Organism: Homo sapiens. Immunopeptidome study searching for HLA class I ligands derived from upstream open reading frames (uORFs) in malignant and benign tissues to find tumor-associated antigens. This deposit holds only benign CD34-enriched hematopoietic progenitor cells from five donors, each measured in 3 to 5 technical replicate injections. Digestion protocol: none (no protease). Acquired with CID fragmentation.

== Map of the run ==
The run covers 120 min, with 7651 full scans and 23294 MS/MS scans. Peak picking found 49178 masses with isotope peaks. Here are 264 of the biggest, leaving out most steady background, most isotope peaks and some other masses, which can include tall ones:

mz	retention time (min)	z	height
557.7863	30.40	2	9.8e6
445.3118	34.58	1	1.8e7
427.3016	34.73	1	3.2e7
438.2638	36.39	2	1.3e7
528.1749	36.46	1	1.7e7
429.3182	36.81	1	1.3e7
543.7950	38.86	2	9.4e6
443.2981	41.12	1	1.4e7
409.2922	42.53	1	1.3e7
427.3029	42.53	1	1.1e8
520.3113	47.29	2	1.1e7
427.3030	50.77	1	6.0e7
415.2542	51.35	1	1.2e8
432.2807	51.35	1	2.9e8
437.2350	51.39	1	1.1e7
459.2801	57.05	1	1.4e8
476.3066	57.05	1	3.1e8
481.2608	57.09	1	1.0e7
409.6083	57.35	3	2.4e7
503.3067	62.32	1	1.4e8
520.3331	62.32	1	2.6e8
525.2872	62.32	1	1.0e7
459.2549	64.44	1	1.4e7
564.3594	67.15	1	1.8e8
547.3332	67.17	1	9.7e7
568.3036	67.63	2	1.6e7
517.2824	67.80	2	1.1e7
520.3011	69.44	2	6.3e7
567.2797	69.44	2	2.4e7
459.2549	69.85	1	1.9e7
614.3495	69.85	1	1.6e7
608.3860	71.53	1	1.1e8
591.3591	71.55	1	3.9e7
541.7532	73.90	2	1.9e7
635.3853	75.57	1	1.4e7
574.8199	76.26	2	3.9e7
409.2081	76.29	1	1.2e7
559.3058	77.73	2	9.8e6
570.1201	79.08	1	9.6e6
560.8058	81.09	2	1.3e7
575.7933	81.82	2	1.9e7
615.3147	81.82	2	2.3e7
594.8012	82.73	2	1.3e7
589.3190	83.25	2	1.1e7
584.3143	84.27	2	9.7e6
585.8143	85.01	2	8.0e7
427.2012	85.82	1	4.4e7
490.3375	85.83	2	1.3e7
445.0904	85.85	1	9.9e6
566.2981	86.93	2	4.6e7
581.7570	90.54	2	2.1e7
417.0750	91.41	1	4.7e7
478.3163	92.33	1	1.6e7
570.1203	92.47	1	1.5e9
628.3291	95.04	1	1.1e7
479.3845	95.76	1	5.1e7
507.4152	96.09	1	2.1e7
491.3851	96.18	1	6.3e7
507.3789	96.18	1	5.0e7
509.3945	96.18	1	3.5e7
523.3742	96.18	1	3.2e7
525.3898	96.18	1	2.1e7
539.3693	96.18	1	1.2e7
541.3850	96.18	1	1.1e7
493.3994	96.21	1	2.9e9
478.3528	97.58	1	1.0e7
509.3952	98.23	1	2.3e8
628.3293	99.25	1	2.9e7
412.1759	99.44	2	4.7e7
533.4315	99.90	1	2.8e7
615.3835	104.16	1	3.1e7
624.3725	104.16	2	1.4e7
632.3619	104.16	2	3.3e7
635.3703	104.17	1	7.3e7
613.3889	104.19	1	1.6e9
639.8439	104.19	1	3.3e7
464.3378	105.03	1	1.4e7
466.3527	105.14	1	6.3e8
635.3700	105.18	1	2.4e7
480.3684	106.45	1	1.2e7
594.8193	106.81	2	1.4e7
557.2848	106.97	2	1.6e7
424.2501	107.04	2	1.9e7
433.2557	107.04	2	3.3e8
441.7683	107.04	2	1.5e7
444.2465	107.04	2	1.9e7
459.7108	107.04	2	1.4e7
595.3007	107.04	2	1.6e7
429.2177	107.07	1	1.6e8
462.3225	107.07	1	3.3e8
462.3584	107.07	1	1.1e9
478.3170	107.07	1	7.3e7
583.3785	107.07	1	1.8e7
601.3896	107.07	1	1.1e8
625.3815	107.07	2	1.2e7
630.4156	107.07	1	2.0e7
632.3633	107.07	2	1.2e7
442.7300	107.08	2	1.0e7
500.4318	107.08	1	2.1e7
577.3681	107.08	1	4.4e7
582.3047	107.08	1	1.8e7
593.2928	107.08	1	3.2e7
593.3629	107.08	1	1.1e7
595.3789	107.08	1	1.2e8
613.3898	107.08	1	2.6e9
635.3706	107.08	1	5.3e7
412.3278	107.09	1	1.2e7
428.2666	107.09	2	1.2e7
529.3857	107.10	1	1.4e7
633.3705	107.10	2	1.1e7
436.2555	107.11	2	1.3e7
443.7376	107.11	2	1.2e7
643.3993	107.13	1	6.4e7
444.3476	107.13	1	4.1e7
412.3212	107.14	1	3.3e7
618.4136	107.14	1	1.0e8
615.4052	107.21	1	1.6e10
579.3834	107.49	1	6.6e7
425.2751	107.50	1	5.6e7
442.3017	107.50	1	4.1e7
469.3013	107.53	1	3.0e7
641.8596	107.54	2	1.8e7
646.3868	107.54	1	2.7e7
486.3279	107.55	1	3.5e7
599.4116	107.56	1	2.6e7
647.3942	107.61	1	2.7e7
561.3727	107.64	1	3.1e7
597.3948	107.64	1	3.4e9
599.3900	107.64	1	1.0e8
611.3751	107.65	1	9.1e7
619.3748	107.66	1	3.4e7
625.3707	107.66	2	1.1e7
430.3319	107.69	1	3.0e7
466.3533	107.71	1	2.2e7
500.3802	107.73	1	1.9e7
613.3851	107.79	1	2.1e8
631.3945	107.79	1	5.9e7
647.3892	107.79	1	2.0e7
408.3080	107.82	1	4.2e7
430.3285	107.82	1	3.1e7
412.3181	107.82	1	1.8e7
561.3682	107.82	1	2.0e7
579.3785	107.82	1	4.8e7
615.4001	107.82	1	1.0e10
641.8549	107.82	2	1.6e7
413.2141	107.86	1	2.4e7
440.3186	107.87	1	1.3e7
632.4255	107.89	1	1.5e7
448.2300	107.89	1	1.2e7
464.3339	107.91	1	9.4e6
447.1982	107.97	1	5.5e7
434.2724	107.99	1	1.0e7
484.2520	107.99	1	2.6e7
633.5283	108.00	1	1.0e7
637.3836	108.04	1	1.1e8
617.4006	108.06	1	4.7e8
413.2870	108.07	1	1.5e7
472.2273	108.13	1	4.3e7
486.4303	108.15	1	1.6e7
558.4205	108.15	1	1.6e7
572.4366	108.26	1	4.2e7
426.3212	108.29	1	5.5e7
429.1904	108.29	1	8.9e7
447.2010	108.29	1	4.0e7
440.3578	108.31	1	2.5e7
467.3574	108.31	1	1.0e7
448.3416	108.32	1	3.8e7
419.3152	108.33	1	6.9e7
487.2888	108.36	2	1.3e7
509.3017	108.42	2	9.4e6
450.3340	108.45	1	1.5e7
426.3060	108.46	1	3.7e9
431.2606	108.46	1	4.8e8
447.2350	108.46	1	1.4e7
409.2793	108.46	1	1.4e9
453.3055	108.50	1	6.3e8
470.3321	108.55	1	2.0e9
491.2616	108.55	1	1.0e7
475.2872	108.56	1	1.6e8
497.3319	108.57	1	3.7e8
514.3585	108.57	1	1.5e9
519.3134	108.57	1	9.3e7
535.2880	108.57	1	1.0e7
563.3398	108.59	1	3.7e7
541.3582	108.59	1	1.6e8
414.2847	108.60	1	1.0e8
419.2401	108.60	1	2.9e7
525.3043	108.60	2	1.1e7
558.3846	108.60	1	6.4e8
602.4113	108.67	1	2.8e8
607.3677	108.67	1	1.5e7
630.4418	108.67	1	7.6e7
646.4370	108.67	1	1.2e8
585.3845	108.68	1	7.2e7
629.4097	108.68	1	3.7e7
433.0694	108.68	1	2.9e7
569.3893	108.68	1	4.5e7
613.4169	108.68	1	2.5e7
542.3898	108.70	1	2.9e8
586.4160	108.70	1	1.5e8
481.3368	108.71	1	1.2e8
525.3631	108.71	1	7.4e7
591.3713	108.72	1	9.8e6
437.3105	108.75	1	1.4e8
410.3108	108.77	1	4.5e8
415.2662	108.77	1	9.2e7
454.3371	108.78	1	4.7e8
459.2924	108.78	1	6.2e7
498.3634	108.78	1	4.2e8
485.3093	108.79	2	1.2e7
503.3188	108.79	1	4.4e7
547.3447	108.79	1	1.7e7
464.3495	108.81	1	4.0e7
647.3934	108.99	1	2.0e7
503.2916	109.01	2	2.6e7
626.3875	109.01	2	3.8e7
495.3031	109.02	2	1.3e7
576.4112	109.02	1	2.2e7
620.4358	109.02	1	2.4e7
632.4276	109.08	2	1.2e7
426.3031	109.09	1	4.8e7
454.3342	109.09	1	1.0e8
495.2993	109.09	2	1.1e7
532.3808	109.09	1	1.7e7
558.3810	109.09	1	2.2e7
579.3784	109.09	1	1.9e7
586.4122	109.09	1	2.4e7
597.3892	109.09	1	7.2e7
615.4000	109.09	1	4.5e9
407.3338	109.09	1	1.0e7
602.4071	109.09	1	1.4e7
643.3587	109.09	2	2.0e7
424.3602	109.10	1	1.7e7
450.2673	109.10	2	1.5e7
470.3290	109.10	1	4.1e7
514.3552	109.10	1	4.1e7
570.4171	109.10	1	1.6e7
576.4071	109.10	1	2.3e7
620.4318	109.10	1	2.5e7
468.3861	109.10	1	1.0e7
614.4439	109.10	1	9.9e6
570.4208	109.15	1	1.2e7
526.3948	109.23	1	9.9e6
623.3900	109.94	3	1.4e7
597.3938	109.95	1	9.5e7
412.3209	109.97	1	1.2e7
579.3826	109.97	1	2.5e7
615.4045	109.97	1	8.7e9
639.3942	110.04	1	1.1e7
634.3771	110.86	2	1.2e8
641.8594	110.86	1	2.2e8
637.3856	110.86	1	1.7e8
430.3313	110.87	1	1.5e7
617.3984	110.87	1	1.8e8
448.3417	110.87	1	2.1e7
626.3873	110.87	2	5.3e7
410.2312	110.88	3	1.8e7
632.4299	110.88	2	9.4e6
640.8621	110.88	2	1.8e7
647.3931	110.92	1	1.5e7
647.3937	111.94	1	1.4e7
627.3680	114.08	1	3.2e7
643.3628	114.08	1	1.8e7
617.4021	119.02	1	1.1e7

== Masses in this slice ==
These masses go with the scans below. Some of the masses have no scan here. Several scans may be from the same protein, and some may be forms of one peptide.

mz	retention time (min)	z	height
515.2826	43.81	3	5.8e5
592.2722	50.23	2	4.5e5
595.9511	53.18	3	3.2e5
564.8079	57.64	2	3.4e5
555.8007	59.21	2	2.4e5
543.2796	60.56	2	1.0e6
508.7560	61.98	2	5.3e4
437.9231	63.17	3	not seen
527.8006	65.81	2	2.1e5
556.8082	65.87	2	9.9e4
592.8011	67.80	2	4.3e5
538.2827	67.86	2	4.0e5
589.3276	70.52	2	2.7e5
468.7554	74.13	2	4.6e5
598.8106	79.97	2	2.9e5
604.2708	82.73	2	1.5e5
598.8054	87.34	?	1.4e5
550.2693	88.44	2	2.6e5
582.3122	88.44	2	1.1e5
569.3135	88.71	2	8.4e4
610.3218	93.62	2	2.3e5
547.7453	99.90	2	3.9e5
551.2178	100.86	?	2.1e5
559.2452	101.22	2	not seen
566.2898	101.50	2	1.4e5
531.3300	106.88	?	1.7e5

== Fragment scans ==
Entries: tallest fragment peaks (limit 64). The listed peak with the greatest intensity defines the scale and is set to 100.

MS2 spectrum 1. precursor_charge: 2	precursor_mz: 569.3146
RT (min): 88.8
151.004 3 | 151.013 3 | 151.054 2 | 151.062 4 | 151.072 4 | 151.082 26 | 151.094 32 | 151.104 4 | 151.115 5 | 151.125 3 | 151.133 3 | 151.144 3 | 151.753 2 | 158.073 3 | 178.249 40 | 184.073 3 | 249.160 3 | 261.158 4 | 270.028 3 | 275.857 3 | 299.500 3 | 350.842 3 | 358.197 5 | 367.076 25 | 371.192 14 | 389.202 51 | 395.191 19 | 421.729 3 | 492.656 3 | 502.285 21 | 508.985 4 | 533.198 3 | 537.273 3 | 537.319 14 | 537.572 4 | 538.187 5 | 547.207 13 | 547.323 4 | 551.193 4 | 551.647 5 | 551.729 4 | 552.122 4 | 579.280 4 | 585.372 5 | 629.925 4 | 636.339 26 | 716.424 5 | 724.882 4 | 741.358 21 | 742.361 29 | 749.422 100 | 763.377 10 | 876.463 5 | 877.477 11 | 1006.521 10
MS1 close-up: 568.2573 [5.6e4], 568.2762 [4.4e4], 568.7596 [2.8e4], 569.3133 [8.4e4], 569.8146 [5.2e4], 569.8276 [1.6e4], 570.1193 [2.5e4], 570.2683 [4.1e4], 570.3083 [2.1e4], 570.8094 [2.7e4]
Proposed peptides:
- IYPYVIQEL, 0.95
From: Cytochrome c oxidase subunit 5A, mitochondrial (COX5A, P20674)
Peak labels: 249.160 is a2+, 371.192 is y3-H2O+, 389.202 is y3+, 502.285 is y4+, 537.273 is b4+, 636.339 is b5+, 749.422 is b6+, 877.477 is b7+, 1006.521 is b8+

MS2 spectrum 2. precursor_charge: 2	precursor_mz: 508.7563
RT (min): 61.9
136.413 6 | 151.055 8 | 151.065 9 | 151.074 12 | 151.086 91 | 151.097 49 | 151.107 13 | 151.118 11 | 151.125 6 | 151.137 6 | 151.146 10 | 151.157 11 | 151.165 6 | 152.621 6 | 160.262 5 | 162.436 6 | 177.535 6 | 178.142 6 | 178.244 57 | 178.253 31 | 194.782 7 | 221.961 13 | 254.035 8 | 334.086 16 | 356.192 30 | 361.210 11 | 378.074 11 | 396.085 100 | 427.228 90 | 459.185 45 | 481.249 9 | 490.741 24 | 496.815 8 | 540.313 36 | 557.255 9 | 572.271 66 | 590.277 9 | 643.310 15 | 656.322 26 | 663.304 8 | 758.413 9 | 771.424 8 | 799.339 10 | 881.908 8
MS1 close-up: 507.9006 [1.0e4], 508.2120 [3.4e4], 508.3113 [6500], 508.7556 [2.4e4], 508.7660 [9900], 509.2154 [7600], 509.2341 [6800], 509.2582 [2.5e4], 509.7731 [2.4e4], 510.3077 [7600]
Proposed peptides:
- EEFALASHL, 0.99
From: EH domain-containing protein 2 (EHD2, Q9NZN4)
Peak labels: 356.192 is y3+, 427.228 is y4+, 459.185 is b4-H2O+, 540.313 is y5+, 572.271 is b5-H2O+, 590.277 is b5+, 643.310 is b6-H2O+, 758.413 is y7+

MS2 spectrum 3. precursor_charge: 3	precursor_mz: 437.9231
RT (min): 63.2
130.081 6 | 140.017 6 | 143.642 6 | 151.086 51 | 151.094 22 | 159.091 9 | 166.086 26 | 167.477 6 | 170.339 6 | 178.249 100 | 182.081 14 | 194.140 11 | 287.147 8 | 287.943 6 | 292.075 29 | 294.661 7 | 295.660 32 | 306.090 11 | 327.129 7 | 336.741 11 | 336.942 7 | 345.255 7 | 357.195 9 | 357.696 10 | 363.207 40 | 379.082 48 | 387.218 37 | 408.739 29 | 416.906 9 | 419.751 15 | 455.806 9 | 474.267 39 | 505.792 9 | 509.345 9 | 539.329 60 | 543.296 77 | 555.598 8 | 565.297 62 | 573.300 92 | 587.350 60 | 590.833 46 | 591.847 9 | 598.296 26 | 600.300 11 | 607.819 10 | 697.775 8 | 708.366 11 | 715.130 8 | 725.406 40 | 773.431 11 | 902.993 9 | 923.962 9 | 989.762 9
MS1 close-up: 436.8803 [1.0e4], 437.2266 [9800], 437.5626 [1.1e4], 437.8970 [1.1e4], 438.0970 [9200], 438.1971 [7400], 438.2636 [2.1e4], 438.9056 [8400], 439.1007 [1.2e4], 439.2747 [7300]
Proposed peptides:
- RTLPAWIREGL, 0.90
From: Arginine/serine-rich protein PNISR (PNISR, Q8TF01)
Peak labels: 159.091 is immonium W, 363.207 is b6++, 387.218 is y6++, 419.751 is b7++, 474.267 is y4+, 539.329 is b5+, 587.350 is y5+, 590.833 is b10++, 725.406 is b6+, 773.431 is y6+

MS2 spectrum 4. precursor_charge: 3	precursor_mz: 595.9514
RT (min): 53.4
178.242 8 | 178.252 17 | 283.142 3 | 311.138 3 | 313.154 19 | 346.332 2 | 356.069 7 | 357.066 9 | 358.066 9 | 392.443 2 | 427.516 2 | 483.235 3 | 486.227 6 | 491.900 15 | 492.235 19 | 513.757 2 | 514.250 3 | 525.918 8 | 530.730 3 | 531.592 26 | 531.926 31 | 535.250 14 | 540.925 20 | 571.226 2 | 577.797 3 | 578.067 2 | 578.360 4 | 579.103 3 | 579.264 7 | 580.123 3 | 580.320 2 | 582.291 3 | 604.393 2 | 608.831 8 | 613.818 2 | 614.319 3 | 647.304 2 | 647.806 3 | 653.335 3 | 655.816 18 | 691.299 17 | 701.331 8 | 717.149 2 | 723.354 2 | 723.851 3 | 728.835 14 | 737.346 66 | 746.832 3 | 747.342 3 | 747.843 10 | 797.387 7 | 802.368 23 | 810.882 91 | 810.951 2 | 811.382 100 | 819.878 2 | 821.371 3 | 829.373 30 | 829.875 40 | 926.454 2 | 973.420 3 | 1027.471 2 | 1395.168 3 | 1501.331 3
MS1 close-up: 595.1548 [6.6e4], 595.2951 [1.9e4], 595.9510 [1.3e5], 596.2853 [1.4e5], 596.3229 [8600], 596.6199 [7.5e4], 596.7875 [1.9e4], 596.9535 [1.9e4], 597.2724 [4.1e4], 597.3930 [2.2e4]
Proposed peptides: no peptide assigned

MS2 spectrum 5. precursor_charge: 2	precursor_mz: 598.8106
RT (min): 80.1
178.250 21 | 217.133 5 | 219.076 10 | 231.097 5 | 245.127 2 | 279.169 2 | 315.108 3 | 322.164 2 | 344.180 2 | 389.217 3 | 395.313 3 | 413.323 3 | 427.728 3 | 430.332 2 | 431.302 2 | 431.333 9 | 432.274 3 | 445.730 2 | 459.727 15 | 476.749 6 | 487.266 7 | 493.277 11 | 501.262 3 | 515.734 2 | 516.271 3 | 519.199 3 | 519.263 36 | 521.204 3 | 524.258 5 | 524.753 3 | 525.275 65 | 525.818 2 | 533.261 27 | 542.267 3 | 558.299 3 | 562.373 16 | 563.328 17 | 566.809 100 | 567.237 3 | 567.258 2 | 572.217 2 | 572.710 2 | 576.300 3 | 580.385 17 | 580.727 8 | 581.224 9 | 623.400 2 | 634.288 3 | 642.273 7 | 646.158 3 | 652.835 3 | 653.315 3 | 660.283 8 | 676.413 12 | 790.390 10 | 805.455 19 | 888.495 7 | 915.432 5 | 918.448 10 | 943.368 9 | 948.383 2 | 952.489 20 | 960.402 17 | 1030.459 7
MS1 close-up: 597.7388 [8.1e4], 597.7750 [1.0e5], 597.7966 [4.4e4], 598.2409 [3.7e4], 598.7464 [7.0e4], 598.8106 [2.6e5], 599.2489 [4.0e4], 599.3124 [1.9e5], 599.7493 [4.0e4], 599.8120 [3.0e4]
Proposed peptides:
- FPM[Oxidation]ELRQFL, 0.99
From: Signal transducer and activator of transcription 3 (STAT3, P40763)
Peak labels: 217.133 is a2+, 245.127 is b2+, 279.169 is y2+, 389.217 is y3-H2O+, 459.727 is b7++, 476.749 is y7++, 493.277 is y8-CH4SO++, 516.271 is y8-H2O++, 521.204 is b4+, 524.258 is b8-H2O++, 524.753 is b8-NH3++, 525.275 is y8++, 533.261 is b8++, 563.328 is y4+, 566.809 is p-CH4SO++, 634.288 is b5+, 676.413 is y5+, 790.390 is b6+, 805.455 is y6+, 888.495 is y7-CH4SO+, 918.448 is b7+, 952.489 is y7+

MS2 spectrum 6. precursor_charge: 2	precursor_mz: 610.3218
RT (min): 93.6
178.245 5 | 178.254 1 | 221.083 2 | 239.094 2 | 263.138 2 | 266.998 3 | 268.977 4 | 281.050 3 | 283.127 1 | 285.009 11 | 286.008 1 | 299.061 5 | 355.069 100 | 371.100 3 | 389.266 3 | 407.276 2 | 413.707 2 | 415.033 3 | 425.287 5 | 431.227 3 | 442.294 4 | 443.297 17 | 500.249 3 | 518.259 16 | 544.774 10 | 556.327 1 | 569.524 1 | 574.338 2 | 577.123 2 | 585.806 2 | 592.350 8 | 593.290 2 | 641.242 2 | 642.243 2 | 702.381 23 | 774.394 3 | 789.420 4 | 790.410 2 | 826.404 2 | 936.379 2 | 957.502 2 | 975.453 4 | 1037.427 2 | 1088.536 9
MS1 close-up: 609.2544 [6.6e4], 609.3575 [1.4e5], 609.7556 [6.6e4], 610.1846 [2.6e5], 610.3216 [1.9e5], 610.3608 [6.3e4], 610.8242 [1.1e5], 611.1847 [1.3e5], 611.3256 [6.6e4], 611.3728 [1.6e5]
Proposed peptides:
- VYPASPSSWLI, 0.99
From: Carnitine O-palmitoyltransferase 1, liver isoform (CPT1A, P50416)
Peak labels: 263.138 is b2+, 431.227 is b4+, 500.249 is b5-H2O+, 518.259 is b5+, 702.381 is y6+, 957.502 is y9+, 975.453 is b9+, 1088.536 is b10+

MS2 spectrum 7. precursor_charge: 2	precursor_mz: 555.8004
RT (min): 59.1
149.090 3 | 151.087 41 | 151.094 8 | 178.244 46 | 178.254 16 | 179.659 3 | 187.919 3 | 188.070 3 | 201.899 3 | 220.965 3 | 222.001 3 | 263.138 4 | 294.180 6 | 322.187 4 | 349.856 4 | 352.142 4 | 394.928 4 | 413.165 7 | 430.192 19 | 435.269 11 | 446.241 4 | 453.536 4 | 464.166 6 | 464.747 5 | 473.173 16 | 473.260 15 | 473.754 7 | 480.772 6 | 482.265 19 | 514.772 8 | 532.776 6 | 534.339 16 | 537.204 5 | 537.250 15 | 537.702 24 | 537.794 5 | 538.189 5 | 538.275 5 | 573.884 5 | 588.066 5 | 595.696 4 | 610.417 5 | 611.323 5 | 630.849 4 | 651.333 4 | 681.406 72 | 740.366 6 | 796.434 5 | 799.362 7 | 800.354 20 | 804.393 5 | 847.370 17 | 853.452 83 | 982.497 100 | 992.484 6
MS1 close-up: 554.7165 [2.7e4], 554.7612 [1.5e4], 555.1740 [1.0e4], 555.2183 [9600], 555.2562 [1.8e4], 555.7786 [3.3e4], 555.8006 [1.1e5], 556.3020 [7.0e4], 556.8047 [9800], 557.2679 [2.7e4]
Proposed peptides:
- KEGDFVLRF, 0.99
From: Calpain-1 catalytic subunit (CAPN1, P07384)
Peak labels: 322.187 is y2+, 413.165 is b4-NH3+, 430.192 is b4+, 435.269 is y3+, 464.747 is b8-NH3++, 473.260 is b8++, 534.339 is y4+, 681.406 is y5+, 796.434 is y6+, 853.452 is y7+, 982.497 is y8+

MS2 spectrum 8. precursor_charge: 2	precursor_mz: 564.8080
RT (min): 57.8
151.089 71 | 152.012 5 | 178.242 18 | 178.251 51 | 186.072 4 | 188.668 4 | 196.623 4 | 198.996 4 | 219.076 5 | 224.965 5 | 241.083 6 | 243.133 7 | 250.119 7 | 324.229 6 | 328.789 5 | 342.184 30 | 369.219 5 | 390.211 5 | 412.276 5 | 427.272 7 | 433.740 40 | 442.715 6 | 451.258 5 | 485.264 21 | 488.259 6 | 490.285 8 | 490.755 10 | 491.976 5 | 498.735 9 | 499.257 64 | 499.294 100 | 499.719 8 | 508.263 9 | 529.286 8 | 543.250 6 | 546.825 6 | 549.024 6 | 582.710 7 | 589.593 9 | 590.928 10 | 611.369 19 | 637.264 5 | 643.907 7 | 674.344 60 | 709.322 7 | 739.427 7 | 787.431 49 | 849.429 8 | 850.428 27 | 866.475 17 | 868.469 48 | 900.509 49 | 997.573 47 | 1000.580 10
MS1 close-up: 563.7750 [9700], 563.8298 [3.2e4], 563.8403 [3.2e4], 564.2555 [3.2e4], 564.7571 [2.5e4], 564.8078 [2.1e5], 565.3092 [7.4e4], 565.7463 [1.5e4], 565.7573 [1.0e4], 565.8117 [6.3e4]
Proposed peptides:
- MPLLRQEEL, 0.99
From: EH domain-containing protein 2 (EHD2, Q9NZN4)
Peak labels: 243.133 is y2-H2O+, 324.229 is internal-PLL, 342.184 is b3+, 490.285 is y8-H2O++, 499.257 is b8++, 543.250 is internal-RQEE, 611.369 is b5+, 674.344 is y5+, 739.427 is b6+, 787.431 is y6+, 868.469 is b7+, 900.509 is y7+, 997.573 is y8+

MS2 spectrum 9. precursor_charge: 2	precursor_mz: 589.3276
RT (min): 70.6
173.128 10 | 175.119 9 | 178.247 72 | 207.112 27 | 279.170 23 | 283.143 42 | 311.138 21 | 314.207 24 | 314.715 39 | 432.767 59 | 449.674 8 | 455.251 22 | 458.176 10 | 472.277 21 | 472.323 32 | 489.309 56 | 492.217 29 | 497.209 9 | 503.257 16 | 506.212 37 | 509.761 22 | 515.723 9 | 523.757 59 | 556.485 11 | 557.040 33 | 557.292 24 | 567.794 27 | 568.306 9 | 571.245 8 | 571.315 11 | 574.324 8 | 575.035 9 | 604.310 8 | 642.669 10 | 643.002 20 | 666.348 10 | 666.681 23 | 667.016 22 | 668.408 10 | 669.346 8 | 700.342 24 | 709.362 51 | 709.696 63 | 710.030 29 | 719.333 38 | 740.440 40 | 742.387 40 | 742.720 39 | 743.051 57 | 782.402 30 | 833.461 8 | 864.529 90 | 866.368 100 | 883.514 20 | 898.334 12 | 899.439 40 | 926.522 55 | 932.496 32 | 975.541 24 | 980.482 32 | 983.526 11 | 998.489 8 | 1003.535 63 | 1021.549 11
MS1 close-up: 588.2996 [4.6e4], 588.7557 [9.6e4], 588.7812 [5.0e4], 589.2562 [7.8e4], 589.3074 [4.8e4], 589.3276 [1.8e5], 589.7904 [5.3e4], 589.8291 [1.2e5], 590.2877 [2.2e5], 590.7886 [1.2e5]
Proposed peptides:
- SFWERLLAR, 0.99
From: Proteasome subunit beta type-5 (PSMB5, P28074)
Peak labels: 175.119 is y1+, 207.112 is a2+, 314.715 is y5++, 472.277 is y7++, 472.323 is y4+, 740.440 is y6-NH3+, 926.522 is y7-NH3+, 932.496 is b7+, 975.541 is a8+, 1003.535 is b8+
Likely also present: FYM[Oxidation]DTSHLF/2 at m/z 588.76, with 279.170 is y2+, 311.138 is b2+, 458.176 is b3+, 503.257 is y4+, 604.310 is y5+, 719.333 is y6+, 866.368 is y7+, 898.334 is b7+

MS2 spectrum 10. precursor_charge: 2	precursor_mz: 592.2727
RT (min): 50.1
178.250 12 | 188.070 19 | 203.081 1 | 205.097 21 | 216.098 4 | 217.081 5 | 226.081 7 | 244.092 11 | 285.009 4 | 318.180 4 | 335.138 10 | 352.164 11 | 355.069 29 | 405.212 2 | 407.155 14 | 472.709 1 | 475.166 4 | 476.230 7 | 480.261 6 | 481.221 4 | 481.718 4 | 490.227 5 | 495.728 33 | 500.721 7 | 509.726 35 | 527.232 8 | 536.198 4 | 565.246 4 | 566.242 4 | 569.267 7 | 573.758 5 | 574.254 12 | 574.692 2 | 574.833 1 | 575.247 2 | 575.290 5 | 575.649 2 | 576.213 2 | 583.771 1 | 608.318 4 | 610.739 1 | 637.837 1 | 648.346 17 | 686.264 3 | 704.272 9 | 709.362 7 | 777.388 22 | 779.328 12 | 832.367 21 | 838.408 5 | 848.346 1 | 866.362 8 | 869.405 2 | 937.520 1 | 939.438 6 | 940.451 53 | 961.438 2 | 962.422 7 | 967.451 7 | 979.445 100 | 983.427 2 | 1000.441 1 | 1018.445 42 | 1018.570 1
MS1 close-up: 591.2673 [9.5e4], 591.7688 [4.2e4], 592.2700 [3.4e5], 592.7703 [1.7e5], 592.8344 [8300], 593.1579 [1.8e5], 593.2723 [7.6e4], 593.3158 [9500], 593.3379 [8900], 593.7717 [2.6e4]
Proposed peptides:
- NEYESRSLW, 0.99
From: Oxysterol-binding protein-related protein 9 (OSBPL9, Q96SU4)
Peak labels: 205.097 is y1+, 216.098 is a2+, 217.081 is internal-ES, 226.081 is b2-H2O+, 244.092 is b2+, 318.180 is y2+, 405.212 is y3+, 407.155 is b3+, 481.221 is b8-H2O++, 481.718 is b8-NH3++, 490.227 is b8++, 536.198 is b4+, 648.346 is y5+, 777.388 is y6+, 779.328 is b6+, 848.346 is b7-H2O+, 866.362 is b7+, 940.451 is y7+, 961.438 is b8-H2O+, 962.422 is b8-NH3+, 979.445 is b8+

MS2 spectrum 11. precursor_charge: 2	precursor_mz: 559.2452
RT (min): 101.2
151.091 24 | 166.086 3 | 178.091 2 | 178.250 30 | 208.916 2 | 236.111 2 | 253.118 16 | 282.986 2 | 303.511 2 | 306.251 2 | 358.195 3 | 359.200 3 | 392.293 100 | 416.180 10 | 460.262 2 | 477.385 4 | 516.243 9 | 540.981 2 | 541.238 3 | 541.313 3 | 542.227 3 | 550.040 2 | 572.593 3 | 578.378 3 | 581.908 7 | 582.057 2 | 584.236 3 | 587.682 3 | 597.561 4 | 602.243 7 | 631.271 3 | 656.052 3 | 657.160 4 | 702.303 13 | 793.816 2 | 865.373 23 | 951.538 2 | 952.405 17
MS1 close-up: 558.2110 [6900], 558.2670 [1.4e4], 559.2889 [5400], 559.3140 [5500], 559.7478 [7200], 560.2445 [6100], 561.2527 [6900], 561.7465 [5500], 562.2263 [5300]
Proposed peptides:
- [Gln->pyro-Glu]-QYLQDAYSF, 0.99
From: Condensin complex subunit 1 (NCAPD2, Q15021)
Peak labels: 166.086 is y1+, 253.118 is y2+, 416.180 is y3+, 516.243 is b4+, 584.236 is y5-H2O+, 602.243 is y5+, 631.271 is b5+, 702.303 is b6+, 865.373 is b7+, 952.405 is b8+

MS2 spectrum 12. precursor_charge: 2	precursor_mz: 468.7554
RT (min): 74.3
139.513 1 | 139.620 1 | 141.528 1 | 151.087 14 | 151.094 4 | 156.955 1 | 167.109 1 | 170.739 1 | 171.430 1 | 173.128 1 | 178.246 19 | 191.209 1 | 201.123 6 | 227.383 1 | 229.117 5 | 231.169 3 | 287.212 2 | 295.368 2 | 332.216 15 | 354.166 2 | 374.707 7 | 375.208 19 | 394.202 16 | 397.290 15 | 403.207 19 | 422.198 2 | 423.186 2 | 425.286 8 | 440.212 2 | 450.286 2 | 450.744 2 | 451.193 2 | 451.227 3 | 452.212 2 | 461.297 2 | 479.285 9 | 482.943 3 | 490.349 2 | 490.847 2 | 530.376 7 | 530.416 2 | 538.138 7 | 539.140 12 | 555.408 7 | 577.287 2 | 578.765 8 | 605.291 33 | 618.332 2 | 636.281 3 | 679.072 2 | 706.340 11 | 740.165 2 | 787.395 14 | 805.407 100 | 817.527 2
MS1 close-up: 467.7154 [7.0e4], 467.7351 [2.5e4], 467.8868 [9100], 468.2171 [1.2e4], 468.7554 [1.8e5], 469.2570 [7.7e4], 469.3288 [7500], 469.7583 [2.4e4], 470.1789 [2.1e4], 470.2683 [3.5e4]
Proposed peptides:
- [Gln->pyro-Glu]-QELPPGTVL, 0.85
- SPTTAFTVL, 0.10
Another sequence also explains some of the peaks.
From: SCO-spondin (SSPOP, A2VEC9)
Peak labels, taking the likeliest candidate: 173.128 is internal-TV-CO, 201.123 is internal-TV, 231.169 is y2+, 332.216 is y3+, 354.166 is b3+, 605.291 is b6+, 706.340 is b7+, 787.395 is b8-H2O+, 805.407 is b8+

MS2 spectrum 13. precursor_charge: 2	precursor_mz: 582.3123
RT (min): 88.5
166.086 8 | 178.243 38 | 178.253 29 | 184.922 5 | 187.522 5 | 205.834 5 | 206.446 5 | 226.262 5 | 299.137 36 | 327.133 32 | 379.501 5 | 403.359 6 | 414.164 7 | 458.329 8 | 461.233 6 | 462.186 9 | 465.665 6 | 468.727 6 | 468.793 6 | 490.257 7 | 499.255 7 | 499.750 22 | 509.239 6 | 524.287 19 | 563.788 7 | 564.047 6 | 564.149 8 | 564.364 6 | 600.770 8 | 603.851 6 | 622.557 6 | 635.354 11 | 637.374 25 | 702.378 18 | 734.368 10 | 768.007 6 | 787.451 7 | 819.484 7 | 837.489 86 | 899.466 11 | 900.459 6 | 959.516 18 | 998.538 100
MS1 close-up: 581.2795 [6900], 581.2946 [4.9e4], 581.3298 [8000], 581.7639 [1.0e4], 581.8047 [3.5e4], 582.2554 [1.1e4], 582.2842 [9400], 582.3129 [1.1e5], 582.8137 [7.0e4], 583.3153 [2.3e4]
Proposed peptides:
- YYSLIKMVF, 0.99
From: E3 ubiquitin-protein ligase RNF213 (RNF213, Q63HN8)
Peak labels: 166.086 is y1+, 299.137 is a2+, 327.133 is b2+, 414.164 is b3+, 509.239 is b4-H2O+, 524.287 is y4+, 637.374 is y5+, 819.484 is y7-H2O+, 837.489 is y7+, 899.466 is b7+, 998.538 is b8+

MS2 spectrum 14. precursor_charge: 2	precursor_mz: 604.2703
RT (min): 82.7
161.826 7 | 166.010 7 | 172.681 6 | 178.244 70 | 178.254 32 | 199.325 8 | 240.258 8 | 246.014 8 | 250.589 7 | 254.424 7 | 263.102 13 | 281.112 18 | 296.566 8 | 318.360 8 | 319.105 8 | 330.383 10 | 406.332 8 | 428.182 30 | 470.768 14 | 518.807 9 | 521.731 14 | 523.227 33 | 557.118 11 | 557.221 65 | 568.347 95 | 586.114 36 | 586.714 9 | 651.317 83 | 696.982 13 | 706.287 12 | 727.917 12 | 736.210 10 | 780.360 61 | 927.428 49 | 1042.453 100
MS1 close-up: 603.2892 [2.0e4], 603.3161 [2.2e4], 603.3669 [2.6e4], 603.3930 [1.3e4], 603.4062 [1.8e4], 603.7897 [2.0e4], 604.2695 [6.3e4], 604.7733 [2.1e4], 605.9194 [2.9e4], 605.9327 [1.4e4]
Proposed peptides:
- KYMDIEFDF, 0.99
From: Unconventional myosin-Ia (MYO1A, Q9UBC5) (or a close relative)
Peak labels: 263.102 is y2-H2O+, 281.112 is y2+, 428.182 is y3+, 521.731 is b8++, 557.221 is y4+, 651.317 is b5+, 780.360 is b6+, 927.428 is b7+, 1042.453 is b8+

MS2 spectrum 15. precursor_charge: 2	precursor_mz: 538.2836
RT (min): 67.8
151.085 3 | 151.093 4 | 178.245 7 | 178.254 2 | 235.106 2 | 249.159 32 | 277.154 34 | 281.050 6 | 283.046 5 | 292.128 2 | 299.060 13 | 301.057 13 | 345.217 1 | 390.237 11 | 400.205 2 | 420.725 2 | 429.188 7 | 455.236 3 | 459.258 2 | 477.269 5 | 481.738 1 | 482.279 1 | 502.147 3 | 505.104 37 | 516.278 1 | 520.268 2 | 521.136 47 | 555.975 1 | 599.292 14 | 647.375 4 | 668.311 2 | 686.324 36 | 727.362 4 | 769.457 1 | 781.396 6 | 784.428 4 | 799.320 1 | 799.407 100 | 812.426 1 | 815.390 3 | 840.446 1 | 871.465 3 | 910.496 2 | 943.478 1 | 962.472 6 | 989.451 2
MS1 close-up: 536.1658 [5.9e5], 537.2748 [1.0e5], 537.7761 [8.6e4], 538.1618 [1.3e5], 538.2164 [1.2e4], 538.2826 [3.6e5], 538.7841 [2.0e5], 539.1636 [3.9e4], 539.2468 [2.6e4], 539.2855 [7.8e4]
Proposed peptides:
- IYLSGLHSW, 0.99
From: Carnitine O-palmitoyltransferase 1, liver isoform (CPT1A, P50416)
Peak labels: 249.159 is a2+, 277.154 is b2+, 292.128 is y2+, 390.237 is b3+, 400.205 is y7++, 429.188 is y3+, 459.258 is b4-H2O+, 477.269 is b4+, 481.738 is y8++, 516.278 is b5-H2O+, 599.292 is y5+, 647.375 is b6+, 668.311 is y6-H2O+, 686.324 is y6+, 781.396 is y7-H2O+, 784.428 is b7+, 799.407 is y7+, 871.465 is b8+, 962.472 is y8+

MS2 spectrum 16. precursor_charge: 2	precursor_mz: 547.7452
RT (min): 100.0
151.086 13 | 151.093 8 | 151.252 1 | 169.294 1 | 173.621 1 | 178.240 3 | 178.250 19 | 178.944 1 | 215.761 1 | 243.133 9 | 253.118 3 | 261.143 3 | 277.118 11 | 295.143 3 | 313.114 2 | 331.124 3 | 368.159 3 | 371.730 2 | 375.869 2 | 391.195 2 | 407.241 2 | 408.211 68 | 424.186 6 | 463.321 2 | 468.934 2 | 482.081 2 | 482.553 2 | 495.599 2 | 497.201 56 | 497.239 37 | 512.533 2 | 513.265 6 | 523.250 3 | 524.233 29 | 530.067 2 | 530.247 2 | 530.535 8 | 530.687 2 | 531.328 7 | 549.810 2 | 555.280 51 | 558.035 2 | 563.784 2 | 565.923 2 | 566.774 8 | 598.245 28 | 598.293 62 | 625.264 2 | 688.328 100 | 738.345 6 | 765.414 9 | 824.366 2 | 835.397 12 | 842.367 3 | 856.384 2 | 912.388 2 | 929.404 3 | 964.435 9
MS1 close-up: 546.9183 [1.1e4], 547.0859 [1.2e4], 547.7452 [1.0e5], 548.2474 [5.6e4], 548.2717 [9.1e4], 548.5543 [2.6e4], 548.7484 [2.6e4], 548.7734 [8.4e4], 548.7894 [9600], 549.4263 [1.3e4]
Proposed peptides: unidentified
Seems to contain ions of: SENPLFFEL/2 at m/z 548.27, with 261.143 is y2+, 331.124 is b3+, 408.211 is y3+, 555.280 is y4+, 688.328 is b6+, 765.414 is y6+, 835.397 is b7+, 964.435 is b8+

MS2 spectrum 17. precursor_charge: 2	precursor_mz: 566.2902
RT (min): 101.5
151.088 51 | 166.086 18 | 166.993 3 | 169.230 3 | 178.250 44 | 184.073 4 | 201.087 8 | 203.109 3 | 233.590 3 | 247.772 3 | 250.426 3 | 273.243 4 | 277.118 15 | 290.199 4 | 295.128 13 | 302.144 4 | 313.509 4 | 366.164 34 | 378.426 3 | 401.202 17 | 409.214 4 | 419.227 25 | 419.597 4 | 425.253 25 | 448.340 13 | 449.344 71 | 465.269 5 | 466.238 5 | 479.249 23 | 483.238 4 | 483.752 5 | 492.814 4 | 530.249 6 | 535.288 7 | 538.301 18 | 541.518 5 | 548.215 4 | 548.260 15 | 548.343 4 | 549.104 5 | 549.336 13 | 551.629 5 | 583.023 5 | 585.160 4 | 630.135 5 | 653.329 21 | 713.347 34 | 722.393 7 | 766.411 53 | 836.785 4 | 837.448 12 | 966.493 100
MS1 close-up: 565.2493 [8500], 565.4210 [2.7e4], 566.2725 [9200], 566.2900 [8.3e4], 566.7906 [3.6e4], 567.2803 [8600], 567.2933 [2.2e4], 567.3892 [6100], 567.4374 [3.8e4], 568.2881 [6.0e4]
Proposed peptides:
- VYGVFSIAEF, 0.99
From: Receptor expression-enhancing protein 5 (REEP5, Q00765)
Peak labels: 166.086 is y1+, 201.087 is internal-AE, 277.118 is y2-H2O+, 295.128 is y2+, 366.164 is y3+, 401.202 is internal-SIAE, 419.227 is b4+, 479.249 is y4+, 653.329 is b6+, 713.347 is y6+, 766.411 is b7+, 837.448 is b8+, 966.493 is b9+

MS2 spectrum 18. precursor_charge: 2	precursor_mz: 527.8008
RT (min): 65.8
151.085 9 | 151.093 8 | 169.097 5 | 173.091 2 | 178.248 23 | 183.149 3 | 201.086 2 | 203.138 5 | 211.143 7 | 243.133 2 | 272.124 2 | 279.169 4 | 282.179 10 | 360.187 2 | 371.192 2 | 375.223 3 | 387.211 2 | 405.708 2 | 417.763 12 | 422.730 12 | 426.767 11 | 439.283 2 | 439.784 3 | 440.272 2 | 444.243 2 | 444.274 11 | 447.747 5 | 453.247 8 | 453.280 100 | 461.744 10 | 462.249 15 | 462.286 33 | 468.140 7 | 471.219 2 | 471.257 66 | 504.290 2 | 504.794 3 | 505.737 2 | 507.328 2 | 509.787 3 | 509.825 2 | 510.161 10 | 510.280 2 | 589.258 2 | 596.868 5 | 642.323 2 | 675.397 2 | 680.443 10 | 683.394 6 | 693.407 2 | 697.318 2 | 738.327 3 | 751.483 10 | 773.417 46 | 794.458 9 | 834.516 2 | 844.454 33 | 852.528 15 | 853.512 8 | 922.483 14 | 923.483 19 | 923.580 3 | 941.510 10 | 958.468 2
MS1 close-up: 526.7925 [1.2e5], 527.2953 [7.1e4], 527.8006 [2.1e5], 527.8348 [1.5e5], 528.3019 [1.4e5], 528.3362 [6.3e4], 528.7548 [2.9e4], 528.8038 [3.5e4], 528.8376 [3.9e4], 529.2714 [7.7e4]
Proposed peptides:
- LPAPKWTEL, 0.99
From: Tyrosine-protein kinase JAK3 (JAK3, P52333)
Peak labels: 183.149 is a2+, 211.143 is b2+, 243.133 is y2-H2O+, 282.179 is b3+, 387.211 is y6++, 422.730 is y7++, 453.247 is b8-H2O++, 462.249 is b8++, 471.257 is y8++, 507.328 is b5+, 642.323 is internal-PKWTE, 675.397 is b6-H2O+, 693.407 is b6+, 773.417 is y6+, 794.458 is b7+, 844.454 is y7+, 941.510 is y8+

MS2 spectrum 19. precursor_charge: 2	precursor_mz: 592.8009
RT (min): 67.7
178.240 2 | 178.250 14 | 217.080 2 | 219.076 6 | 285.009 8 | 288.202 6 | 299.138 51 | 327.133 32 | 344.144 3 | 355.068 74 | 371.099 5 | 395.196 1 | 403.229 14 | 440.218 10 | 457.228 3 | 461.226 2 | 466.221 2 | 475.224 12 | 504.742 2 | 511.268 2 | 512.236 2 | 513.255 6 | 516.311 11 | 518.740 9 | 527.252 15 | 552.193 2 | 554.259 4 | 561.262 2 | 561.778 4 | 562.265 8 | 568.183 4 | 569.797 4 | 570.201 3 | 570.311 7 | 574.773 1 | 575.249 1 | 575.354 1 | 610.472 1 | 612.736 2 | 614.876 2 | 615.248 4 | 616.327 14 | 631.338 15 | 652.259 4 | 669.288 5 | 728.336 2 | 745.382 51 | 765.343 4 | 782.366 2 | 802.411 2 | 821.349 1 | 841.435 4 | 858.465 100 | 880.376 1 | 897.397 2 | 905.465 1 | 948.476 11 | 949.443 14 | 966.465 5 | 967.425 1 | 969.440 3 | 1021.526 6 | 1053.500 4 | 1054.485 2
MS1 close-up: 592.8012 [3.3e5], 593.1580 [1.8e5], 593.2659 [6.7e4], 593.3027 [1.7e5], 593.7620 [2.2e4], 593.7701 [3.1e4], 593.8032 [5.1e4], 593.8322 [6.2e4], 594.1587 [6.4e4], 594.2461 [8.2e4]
Proposed peptides:
- YYLNDLDRI, 0.99
From: Guanine nucleotide-binding protein G(i) subunit alpha-3 (GNAI3, P08754) (or a close relative)
Peak labels: 288.202 is y2+, 299.138 is a2+, 327.133 is b2+, 344.144 is internal-DLD, 403.229 is y3+, 440.218 is b3+, 511.268 is y8++, 516.311 is y4+, 518.740 is b8-NH3++, 527.252 is b8++, 554.259 is b4+, 631.338 is y5+, 652.259 is b5-NH3+, 669.288 is b5+, 745.382 is y6+, 765.343 is b6-NH3+, 782.366 is b6+, 841.435 is y7-NH3+, 858.465 is y7+, 880.376 is b7-NH3+, 897.397 is b7+, 1021.526 is y8+, 1053.500 is b8+

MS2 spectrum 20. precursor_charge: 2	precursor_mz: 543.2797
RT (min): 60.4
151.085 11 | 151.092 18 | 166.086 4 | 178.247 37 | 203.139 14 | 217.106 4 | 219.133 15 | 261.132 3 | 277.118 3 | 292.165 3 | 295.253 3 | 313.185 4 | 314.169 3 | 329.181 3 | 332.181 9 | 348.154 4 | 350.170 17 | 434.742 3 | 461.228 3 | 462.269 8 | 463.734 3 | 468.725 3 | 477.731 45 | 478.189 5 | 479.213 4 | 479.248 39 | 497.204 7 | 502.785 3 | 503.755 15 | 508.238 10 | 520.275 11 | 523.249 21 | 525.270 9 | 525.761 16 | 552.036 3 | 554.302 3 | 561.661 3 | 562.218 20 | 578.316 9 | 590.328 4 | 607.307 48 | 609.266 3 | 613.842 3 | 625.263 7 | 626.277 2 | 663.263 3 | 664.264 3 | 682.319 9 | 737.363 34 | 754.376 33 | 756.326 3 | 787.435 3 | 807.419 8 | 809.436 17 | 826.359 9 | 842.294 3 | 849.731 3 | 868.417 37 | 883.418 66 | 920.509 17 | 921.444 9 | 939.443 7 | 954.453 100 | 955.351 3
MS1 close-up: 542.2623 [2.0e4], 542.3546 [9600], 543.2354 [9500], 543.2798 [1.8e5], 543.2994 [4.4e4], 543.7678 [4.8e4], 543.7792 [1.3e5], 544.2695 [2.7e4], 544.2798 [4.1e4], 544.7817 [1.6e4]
Proposed peptides:
- KYSEVFEAI, 0.99
From: Casein kinase II subunit alpha (CSNK2A1, P68400) (or a close relative)
Peak labels: 203.139 is y2+, 277.118 is internal-FE, 292.165 is b2+, 314.169 is y3-H2O+, 332.181 is y3+, 348.154 is internal-FEA, 468.725 is b8-H2O++, 477.731 is b8++, 479.213 is internal-YSEV, 479.248 is y4+, 508.238 is b4+, 578.316 is y5+, 607.307 is b5+, 754.376 is b6+, 883.418 is b7+, 939.443 is y8-H2O+, 954.453 is b8+

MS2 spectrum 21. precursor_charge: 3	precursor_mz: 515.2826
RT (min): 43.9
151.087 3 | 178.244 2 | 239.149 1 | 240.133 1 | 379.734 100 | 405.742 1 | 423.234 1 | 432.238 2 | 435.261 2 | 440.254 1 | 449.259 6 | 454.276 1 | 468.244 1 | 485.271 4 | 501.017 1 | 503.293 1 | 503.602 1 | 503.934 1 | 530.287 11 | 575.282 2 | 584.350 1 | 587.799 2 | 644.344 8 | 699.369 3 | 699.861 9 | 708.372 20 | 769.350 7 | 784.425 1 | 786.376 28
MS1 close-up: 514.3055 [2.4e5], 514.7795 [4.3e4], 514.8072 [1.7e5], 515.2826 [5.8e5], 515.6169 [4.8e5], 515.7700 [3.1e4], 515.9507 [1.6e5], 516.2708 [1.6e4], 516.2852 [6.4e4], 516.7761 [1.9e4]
Proposed peptides:
- KQLDWDVRSIQR, 0.99
From: Ceramide synthase 6 (CERS6, Q6ZMG9)
Peak labels: 239.149 is b2-H2O+, 240.133 is b2-NH3+, 379.734 is y6++, 468.244 is b4-NH3+, 485.271 is b4+, 503.293 is y4+, 530.287 is y8++, 587.799 is y9++, 644.344 is y10++, 699.369 is y11-H2O++, 699.861 is y11-NH3++, 708.372 is y11++, 769.350 is b6-NH3+, 786.376 is b6+

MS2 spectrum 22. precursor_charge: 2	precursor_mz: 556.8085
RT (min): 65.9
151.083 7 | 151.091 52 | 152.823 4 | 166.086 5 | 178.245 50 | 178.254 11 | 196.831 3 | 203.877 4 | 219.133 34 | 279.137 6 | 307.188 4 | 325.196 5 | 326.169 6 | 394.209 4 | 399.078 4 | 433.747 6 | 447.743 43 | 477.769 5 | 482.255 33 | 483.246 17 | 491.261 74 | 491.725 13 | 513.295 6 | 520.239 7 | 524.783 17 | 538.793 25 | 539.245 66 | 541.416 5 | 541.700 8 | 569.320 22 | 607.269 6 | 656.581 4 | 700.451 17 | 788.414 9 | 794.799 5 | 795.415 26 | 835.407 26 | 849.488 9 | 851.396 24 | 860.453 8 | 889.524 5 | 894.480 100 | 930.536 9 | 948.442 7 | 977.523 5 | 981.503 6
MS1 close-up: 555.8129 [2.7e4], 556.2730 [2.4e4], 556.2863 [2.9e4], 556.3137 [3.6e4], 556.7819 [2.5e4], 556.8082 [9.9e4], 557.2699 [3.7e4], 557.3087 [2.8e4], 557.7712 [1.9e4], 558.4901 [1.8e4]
Proposed peptides:
- APRPFPEVSL, 0.99
From: WD repeat-containing protein 90 (WDR90, Q96KV7)
Peak labels: 219.133 is y2+, 307.188 is b3-H2O+, 325.196 is b3+, 326.169 is internal-PEV, 447.743 is b8++, 482.255 is b9-H2O++, 491.261 is b9++, 569.320 is b5+, 788.414 is y7+, 795.415 is b7+, 894.480 is b8+, 981.503 is b9+

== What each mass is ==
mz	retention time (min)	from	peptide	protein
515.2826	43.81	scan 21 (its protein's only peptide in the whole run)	KQLDWDVRSIQR	CERS6 (rests on one peptide)
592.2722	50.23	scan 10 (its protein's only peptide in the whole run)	NEYESRSLW	OSBPL9 (rests on one peptide)
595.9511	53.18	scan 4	unlabelled	-
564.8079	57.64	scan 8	MPLLRQEEL	EHD2
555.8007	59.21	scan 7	KEGDFVLRF	CAPN1
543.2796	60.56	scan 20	KYSEVFEAI	CSNK2A1 (or a close relative)
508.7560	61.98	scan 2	EEFALASHL	EHD2
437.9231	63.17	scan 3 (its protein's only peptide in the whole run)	RTLPAWIREGL	PNISR (rests on one peptide)
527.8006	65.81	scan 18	LPAPKWTEL	JAK3
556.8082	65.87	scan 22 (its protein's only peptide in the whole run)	APRPFPEVSL	WDR90 (rests on one peptide)
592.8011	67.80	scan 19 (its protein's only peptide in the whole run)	YYLNDLDRI	GNAI3 (or a close relative) (rests on one peptide)
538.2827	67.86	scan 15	IYLSGLHSW	CPT1A
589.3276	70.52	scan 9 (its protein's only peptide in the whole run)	SFWERLLAR	PSMB5 (rests on one peptide)
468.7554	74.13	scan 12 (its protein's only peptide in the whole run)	[Gln->pyro-Glu]-QELPPGTVL	SSPOP (rests on one peptide)
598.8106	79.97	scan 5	FPM[Oxidation]ELRQFL	STAT3
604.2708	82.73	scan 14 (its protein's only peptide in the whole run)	KYMDIEFDF	MYO1A (or a close relative) (rests on one peptide)
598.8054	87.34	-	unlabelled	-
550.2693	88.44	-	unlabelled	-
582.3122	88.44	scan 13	YYSLIKMVF	RNF213
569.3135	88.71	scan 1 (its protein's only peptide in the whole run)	IYPYVIQEL	COX5A (rests on one peptide)
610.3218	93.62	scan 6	VYPASPSSWLI	CPT1A
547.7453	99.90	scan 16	unlabelled	-
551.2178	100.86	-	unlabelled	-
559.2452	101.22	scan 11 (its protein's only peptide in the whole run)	[Gln->pyro-Glu]-QYLQDAYSF	NCAPD2 (rests on one peptide)
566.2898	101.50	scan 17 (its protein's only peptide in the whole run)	VYGVFSIAEF	REEP5 (rests on one peptide)
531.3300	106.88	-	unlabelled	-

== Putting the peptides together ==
- Scans 2 and 8: 2 peptides of EH domain-containing protein 2 (EHD2, Q9NZN4). These scans cover residues 394-402 and 504-512 of its 543 residues.
- Scans 6 and 15: 2 peptides of Carnitine O-palmitoyltransferase 1, liver isoform (CPT1A, P50416). These scans cover residues 31-39 and 54-64 of its 773 residues.